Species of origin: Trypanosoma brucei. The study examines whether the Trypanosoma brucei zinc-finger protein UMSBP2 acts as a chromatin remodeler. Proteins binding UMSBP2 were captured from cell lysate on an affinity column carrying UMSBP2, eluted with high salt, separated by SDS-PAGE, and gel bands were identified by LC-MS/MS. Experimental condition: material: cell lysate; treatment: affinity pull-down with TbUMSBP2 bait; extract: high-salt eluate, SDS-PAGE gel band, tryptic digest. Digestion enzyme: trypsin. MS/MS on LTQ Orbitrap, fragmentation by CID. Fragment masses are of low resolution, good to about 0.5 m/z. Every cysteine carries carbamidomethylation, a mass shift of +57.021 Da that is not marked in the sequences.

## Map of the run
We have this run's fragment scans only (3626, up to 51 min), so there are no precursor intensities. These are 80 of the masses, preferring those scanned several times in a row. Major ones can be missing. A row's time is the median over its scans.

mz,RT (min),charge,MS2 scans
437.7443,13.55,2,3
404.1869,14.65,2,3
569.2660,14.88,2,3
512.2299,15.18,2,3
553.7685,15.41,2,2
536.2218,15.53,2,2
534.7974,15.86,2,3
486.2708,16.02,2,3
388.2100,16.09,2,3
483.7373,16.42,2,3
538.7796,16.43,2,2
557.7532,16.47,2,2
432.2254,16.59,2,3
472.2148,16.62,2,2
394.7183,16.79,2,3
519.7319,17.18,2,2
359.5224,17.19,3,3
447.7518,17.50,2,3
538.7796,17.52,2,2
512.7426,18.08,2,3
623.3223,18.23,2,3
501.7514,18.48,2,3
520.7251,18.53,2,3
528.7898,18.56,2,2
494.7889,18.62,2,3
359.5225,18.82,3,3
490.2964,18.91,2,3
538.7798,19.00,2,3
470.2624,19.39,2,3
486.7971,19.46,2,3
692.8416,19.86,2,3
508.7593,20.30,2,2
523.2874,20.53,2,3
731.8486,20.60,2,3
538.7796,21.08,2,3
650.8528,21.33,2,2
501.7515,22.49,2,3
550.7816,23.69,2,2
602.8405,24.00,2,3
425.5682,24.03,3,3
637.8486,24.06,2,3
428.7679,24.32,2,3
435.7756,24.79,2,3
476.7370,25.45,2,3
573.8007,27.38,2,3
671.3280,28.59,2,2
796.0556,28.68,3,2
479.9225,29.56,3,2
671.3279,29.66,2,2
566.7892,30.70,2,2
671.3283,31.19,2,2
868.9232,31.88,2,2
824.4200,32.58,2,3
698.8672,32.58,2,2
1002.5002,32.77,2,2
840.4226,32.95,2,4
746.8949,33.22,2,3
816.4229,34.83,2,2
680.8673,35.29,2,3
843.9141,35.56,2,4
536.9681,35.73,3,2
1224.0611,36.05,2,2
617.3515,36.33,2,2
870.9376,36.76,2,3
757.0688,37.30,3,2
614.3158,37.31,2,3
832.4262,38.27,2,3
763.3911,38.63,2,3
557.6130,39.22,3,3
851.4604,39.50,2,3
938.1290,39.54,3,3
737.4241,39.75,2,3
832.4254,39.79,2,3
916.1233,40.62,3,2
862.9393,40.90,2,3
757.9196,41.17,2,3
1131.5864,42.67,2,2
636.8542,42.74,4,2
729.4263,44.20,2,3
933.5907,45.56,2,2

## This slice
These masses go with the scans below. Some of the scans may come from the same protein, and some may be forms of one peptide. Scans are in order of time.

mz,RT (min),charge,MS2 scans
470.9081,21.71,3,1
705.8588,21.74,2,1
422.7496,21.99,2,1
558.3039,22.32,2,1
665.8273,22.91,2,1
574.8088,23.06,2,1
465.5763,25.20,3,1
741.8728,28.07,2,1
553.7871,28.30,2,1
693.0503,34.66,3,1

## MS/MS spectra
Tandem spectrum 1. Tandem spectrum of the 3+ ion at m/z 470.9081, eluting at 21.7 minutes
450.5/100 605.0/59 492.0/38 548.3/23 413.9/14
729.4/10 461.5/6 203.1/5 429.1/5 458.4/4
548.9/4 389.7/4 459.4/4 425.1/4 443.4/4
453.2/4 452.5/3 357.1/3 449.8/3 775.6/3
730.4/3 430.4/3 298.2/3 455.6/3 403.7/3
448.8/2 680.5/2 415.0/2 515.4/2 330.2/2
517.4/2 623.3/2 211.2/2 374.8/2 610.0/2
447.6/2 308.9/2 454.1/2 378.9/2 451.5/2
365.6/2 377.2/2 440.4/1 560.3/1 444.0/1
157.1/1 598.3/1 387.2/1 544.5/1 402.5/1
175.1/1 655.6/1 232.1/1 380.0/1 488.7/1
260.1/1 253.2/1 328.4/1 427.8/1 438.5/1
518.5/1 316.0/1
Identified fragments: y5++ at 330.2; y7++ +PE at 443.4; y8++ +P at 492.0; y9++ +L at 548.3; y10++ +I at 605.0; b2 +TT at 203.1; b4 +IL at 429.1; b6 +PP at 623.3; b3-H2O at 298.2
Candidate sequences:
* TTILPPEAHM(ox)ER 99%
Source protein: Alanine aminotransferase, putative (TB927.1.3950, Q4GYI2)

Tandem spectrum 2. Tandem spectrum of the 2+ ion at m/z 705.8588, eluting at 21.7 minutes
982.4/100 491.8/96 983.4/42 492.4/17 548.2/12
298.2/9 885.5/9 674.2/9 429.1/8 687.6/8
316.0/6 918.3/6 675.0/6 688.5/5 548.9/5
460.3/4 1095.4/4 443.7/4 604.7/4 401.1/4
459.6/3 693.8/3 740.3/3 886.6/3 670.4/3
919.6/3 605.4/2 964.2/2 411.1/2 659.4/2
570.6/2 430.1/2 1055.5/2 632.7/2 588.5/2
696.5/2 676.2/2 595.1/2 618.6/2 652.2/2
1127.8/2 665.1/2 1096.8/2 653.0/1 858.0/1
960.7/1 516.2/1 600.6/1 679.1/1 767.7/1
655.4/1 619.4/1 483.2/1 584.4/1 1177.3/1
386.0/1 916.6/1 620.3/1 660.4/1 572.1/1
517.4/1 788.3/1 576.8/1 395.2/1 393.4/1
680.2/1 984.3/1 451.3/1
The same neutral mass as scan 1, in a different charge state and at about the same time. Recurring here: scan 1's b4, y8++, y9++ and y10++.
Identified fragments: y5 at 659.4; y7 +PE at 885.5; y8 +P at 982.4; y8++ at 491.8; y9 +L at 1095.4; y9++ at 548.2; y10++ +I at 604.7; b3 +TTI at 316.0; b4 +L at 429.1; y8-H2O at 964.2; b3-H2O at 298.2; b4-H2O at 411.1; b6-H2O at 605.4; a4 at 401.1; b4 isotope at 430.1; y5 isotope at 660.4; y7 isotope at 886.6; y8 isotope at 983.4
Candidate sequences:
* TTILPPEAHM(ox)ER 99%
Source protein: Alanine aminotransferase, putative (TB927.1.3950, Q4GYI2)

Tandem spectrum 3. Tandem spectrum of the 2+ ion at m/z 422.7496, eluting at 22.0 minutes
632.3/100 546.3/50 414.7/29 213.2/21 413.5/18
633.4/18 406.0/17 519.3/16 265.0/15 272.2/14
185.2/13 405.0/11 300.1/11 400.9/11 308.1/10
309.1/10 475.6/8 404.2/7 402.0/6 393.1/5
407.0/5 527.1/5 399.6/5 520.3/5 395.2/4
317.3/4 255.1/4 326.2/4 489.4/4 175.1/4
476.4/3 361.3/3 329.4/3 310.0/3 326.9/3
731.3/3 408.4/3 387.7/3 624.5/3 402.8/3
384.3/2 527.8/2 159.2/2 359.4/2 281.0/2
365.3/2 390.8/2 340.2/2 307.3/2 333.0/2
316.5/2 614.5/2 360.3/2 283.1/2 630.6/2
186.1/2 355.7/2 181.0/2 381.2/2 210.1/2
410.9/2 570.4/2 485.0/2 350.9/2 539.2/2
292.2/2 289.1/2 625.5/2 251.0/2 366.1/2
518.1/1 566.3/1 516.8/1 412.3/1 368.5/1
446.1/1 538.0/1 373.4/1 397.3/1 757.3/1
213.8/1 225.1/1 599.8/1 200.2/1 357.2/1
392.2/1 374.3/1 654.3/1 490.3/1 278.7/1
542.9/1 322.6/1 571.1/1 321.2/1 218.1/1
Identified fragments: y1 +R at 175.1; y3 +AA at 317.3; y5 +SD at 519.3; y6 +L at 632.3; y7 +V at 731.3; b2 +LV at 213.2; b3 +L at 326.2; y3-NH3 at 300.1; b4-H2O at 395.2; a2 at 185.2; y5 isotope at 520.3; y6 isotope at 633.4
Candidate sequences:
* LVLSDAAR 98%
Source protein: phenylalanine--tRNA ligase (Tb11.01.5710, Q382C5)

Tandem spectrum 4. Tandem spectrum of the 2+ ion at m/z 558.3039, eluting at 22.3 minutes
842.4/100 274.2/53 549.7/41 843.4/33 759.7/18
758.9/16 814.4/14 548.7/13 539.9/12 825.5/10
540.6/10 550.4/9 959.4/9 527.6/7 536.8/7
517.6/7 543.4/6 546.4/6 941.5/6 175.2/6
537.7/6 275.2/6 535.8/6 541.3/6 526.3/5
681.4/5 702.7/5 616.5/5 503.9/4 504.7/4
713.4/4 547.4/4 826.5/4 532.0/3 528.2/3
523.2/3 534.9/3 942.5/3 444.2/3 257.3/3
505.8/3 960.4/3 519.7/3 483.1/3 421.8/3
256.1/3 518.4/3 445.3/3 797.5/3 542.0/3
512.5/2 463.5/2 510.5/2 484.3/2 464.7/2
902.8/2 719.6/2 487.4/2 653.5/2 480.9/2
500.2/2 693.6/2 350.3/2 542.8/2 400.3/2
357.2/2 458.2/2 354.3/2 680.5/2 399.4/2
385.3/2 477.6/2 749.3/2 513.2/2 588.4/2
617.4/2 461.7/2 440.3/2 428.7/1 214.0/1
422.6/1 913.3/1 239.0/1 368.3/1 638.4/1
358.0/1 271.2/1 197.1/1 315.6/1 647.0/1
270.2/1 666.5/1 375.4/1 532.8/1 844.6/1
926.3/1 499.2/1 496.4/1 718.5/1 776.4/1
Identified fragments: y1 +R at 175.2; y2 +V at 274.2; y4 +PE at 500.2; y9 at 959.4; b7 at 713.4; b8 +E at 842.4; b5-NH3 at 528.2; b8-NH3 at 825.5; a8 at 814.4; p-H2O++ at 549.7; b8-NH3 isotope at 826.5; b8 isotope at 843.4; y9 isotope at 960.4
Candidate sequences:
* RGPSFAPEVR 70%
Source protein: phenylalanine--tRNA ligase (Tb11.01.5710, Q382C5), if the peptide is right

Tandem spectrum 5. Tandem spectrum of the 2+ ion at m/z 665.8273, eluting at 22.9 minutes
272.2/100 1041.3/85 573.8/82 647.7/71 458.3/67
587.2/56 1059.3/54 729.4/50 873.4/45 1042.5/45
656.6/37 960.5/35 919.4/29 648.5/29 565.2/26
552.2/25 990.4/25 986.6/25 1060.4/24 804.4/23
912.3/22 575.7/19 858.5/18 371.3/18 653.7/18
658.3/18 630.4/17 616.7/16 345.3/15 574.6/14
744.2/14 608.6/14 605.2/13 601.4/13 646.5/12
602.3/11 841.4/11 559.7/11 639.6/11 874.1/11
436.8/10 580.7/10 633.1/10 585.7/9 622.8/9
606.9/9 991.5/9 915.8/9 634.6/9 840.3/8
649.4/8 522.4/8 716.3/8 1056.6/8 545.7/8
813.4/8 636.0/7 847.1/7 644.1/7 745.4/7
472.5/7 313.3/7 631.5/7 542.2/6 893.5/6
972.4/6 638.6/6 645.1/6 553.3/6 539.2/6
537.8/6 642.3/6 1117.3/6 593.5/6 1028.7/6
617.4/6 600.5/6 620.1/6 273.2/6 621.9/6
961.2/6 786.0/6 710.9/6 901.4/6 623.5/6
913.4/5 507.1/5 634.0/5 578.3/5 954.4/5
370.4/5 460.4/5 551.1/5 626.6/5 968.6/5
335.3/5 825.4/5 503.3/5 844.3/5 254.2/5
Identified fragments: y2 +PR at 272.2; y3 +V at 371.3; y4 +S at 458.3; y5 +E at 587.2; y6 +A at 658.3; y7 +A at 729.4; y8 +E at 858.5; y9 +Q at 986.6; y10++ +C at 573.8; y11++ +L at 630.4; b3 +ALC at 345.3; b5 +QE at 602.3; b8 +AAE at 873.4; b9 +S at 960.5; y2-H2O at 254.2; y8-NH3 at 841.4; y9-H2O at 968.6; a7 at 716.3; p-H2O++ at 656.6
Candidate sequences:
* ALCQEAAESVPR 99%
Source protein: C3H1-type domain-containing protein (Tb11.46.0009, Q386W1)

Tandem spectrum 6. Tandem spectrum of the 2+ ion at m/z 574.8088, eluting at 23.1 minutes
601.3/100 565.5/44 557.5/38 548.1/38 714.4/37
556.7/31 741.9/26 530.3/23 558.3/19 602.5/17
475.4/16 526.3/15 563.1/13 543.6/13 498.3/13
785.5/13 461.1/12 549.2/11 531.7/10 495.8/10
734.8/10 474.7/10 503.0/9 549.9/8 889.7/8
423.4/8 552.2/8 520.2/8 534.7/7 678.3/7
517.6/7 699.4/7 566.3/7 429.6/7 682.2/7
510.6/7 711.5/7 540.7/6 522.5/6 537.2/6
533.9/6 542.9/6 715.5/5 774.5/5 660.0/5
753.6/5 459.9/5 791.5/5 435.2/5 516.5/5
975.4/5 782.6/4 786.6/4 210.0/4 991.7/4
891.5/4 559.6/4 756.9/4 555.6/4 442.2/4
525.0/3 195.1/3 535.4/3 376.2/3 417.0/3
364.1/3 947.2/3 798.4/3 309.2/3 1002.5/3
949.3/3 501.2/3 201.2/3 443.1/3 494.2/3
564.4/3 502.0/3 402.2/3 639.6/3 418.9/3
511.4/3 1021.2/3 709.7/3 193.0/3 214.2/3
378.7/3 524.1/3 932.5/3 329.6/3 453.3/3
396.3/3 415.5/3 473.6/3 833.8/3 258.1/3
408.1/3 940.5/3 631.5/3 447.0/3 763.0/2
Identified fragments: y5 at 601.3; y6 +L at 714.4; y7 +A at 785.5; y8++ +Y at 474.7; b2 +VT at 201.2; b3 +Y at 364.1; b4 +A at 435.2; b5 +L at 548.1; b5-H2O at 530.3; p-H2O++ at 565.5; b5 isotope at 549.2; y5 isotope at 602.5; y6 isotope at 715.5; y7 isotope at 786.6
Candidate sequences:
* VTYALPNQSR 98%
Source protein: Protein kinase, putative (Tb11.01.4250, Q382T9)

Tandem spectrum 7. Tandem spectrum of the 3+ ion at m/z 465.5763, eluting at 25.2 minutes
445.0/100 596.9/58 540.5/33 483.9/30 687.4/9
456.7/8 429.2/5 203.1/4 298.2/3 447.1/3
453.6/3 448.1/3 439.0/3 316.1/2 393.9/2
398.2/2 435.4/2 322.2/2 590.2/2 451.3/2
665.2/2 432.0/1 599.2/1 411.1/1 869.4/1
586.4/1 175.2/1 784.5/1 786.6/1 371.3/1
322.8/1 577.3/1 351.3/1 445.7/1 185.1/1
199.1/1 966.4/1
Relative to scan 1, the neutral mass is about 16.00 Da lighter. Shared peaks include scan 1's b2 and b4. Moved by the same mass, divided by the ion's charge: scan 1's y8++ to 483.9, y9++ to 540.5, y10++ to 596.9.
Identified fragments: y7 at 869.4; y8++ +P at 483.9; y9++ +L at 540.5; y10++ +I at 596.9; y10+++ at 398.2; b2 +TT at 203.1; b3 +I at 316.1; b4 +L at 429.2; b3-H2O at 298.2
Candidate sequences:
* TTILPPEAHMER 99%
Source protein: Alanine aminotransferase, putative (TB927.1.3950, Q4GYI2)

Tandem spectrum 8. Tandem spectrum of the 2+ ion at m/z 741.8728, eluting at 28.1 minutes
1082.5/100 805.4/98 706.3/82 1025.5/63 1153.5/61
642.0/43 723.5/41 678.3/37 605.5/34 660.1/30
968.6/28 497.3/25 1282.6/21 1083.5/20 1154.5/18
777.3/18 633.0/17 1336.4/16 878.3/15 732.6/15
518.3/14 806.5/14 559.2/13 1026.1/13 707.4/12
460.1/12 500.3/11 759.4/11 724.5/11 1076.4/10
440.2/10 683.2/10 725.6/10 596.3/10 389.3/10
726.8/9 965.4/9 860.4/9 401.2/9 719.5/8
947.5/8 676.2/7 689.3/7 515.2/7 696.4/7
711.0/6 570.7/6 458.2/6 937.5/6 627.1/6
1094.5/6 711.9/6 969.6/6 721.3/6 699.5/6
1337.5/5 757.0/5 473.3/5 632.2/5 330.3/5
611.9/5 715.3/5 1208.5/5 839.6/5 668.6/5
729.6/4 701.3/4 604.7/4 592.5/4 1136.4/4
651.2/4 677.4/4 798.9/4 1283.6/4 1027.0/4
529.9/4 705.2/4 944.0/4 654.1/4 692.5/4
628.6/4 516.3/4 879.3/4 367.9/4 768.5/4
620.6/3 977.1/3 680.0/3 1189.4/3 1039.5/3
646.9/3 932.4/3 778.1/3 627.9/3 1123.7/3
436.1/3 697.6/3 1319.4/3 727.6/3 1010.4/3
Identified fragments: y3 +IEK at 389.3; y4 +E at 518.3; y5 +S at 605.5; y6 +T at 706.3; y7 +V at 805.4; y8 +Y at 968.6; y9 +G at 1025.5; y10 +G at 1082.5; y11 +A at 1153.5; y12 +E at 1282.6; y12++ at 642.0; b3 +SLE at 330.3; b4 +A at 401.2; b5 +G at 458.2; b6 +G at 515.2; b7 +Y at 678.3; b8 +V at 777.3; b9 +T at 878.3; b10 +S at 965.4; b11 +E at 1094.5; b13 +IE at 1336.4; y4-H2O at 500.3; y12-H2O++ at 633.0; b5-H2O at 440.2; b6-H2O at 497.3; b7-H2O at 660.1; b8-H2O at 759.4; b9-H2O at 860.4; b10-H2O at 947.5; b11-H2O at 1076.4; b12-H2O at 1189.4; y6 isotope at 707.4; b8 isotope at 778.1; y7 isotope at 806.5; b9 isotope at 879.3; y8 isotope at 969.6; y10 isotope at 1083.5; y11 isotope at 1154.5; y12 isotope at 1283.6; b13 isotope at 1337.5
Candidate sequences:
* SLEAGGYVTSEIEK 99%
Source protein: phenylalanine--tRNA ligase (Tb11.01.5710, Q382C5)

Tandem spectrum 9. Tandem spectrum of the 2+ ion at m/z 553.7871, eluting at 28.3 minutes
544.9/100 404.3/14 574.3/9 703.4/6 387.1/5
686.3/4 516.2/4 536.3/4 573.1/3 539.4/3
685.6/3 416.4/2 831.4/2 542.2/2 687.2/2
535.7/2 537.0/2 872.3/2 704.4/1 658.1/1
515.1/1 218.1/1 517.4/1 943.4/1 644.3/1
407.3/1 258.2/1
Identified fragments: y5 at 574.3; y7 +QE at 831.4; y7++ at 416.4; b4-NH3 at 516.2; b5-NH3 at 573.1; y3 or b3 at 404.3; p-H2O++ at 544.9
Candidate sequences:
* QFQEGIWAK 99%
Source protein: Alanine aminotransferase, putative (TB927.1.3950, Q4GYI2)

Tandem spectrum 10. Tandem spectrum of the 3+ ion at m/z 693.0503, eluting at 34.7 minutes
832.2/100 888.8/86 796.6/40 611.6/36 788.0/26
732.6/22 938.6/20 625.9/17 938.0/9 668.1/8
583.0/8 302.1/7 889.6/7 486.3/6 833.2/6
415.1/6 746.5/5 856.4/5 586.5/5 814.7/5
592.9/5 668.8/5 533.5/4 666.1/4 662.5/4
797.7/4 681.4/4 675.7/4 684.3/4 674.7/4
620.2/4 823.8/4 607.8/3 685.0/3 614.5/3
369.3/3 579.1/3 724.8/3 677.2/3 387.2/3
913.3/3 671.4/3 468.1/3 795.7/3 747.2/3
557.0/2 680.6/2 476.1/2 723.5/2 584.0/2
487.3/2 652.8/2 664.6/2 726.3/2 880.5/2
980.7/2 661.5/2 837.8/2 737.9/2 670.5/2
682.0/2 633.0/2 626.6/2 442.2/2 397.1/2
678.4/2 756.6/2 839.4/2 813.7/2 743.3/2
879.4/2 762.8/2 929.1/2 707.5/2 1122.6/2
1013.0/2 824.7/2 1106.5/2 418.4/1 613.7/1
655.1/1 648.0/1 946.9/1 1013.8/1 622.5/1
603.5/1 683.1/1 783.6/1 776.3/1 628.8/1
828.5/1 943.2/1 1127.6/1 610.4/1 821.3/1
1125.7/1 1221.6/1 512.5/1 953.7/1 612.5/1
Identified fragments: y10++ at 533.5; y12++ +GV at 611.6; y13++ +L at 668.1; y14++ +E at 732.6; y15++ +Q at 796.6; y16++ +A at 832.2; y17++ +L at 888.8; y18++ +V at 938.0; y18+++ at 625.9; b3 +SDV at 302.1; b4 +L at 415.1; b5 +A at 486.3; b8 +QEL at 856.4; b14++ at 746.5
Candidate sequences:
* SDVLAQELGVDHQVVVGAIK 99%
Source protein: phenylalanine--tRNA ligase (Tb11.01.5710, Q382C5)

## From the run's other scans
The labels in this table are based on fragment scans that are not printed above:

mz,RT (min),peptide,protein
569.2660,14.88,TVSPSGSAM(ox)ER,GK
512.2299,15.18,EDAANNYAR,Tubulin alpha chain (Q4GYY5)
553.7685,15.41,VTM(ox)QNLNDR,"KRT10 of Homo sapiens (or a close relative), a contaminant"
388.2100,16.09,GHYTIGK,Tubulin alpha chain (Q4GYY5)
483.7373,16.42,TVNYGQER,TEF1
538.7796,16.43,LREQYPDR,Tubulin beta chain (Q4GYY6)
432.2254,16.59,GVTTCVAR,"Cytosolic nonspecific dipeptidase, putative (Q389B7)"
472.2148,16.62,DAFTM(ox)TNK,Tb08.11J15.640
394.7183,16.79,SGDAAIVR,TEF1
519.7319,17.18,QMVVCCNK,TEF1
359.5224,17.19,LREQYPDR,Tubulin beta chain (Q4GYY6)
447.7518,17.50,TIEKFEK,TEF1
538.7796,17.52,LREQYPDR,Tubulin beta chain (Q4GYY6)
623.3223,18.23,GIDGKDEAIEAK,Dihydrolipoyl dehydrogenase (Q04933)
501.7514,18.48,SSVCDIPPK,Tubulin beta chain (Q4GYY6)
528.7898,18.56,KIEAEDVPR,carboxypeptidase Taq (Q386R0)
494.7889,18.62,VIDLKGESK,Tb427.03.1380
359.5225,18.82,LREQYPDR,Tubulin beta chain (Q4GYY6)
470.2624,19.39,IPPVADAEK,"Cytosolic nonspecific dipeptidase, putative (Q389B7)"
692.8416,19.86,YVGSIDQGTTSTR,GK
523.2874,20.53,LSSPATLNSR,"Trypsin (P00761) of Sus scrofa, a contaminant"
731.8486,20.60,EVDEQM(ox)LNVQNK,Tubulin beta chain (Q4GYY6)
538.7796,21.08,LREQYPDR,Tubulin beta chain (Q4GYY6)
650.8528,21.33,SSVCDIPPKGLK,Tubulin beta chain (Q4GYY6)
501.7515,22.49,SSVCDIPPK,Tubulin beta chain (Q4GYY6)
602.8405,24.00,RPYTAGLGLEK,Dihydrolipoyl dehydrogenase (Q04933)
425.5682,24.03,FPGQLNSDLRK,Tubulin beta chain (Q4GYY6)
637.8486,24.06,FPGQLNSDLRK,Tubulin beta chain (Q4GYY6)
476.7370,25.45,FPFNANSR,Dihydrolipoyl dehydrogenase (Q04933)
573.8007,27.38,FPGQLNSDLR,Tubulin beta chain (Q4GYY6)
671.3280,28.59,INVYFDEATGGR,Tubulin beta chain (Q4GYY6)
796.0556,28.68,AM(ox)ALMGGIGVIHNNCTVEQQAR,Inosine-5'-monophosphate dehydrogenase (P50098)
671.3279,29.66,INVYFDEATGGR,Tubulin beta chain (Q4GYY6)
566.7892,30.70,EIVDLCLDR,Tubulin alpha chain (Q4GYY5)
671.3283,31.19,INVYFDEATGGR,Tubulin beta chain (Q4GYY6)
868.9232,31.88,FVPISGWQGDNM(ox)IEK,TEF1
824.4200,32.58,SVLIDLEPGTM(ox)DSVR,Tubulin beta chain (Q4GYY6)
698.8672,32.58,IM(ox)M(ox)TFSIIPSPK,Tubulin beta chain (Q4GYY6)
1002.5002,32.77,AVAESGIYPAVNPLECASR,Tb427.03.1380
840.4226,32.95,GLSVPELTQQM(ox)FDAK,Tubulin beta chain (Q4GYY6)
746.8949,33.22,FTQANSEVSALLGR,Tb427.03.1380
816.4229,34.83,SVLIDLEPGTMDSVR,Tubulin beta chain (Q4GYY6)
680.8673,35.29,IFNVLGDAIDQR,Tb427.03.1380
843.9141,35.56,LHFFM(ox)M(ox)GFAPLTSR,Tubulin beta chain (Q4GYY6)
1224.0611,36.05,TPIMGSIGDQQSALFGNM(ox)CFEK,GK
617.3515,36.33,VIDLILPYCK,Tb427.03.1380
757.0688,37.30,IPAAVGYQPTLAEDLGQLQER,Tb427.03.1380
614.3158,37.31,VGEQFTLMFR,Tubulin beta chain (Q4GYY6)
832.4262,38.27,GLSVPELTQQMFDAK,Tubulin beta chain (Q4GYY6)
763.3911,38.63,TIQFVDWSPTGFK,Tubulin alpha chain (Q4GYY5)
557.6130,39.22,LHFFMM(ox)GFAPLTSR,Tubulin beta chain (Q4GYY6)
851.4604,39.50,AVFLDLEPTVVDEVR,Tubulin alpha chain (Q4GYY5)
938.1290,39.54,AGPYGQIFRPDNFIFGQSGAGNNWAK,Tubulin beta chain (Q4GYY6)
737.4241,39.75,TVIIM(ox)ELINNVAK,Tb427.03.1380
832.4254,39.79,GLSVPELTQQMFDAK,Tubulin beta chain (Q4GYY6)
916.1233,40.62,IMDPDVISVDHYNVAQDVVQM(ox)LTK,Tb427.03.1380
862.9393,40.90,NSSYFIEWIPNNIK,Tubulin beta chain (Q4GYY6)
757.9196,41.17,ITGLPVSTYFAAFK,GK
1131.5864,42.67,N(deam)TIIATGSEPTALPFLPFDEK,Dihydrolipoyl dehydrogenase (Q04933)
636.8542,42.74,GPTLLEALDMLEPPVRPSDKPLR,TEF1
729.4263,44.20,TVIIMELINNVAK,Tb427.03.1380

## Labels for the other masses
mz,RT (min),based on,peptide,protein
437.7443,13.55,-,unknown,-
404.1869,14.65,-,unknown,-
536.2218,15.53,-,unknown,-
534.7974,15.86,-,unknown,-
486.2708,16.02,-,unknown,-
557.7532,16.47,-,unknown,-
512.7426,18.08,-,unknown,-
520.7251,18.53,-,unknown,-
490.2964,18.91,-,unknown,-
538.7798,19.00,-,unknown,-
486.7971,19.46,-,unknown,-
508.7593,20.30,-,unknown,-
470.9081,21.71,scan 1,TTILPPEAHM(ox)ER,"Alanine aminotransferase, putative (Q4GYI2)"
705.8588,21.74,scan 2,TTILPPEAHM(ox)ER,"Alanine aminotransferase, putative (Q4GYI2)"
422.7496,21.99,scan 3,LVLSDAAR,phenylalanine--tRNA ligase (Q382C5)
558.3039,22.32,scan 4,RGPSFAPEVR (uncertain),"phenylalanine--tRNA ligase (Q382C5), if the peptide is right"
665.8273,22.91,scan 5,ALCQEAAESVPR,C3H1-type domain-containing protein (Q386W1)
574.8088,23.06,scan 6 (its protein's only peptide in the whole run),VTYALPNQSR,"Protein kinase, putative (Q382T9) (rests on one peptide)"
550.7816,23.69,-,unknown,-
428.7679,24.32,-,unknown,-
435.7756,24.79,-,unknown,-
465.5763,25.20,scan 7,TTILPPEAHMER,"Alanine aminotransferase, putative (Q4GYI2)"
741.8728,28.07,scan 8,SLEAGGYVTSEIEK,phenylalanine--tRNA ligase (Q382C5)
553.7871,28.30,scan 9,QFQEGIWAK,"Alanine aminotransferase, putative (Q4GYI2)"
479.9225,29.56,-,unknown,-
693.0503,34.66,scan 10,SDVLAQELGVDHQVVVGAIK,phenylalanine--tRNA ligase (Q382C5)
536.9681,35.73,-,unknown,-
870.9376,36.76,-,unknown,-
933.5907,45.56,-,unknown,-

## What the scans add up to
- Scans 1, 2, 7 and 9: 2 peptides of Alanine aminotransferase, putative (TB927.1.3950, Q4GYI2). These scans cover residues 541-552 and 559-567 of its 569 residues.
- Scans 3, 8 and 10: 3 peptides of phenylalanine--tRNA ligase (Tb11.01.5710, Q382C5). These scans cover residues 20-53 and 138-145 of its 496 residues. Scan 4 may belong here too.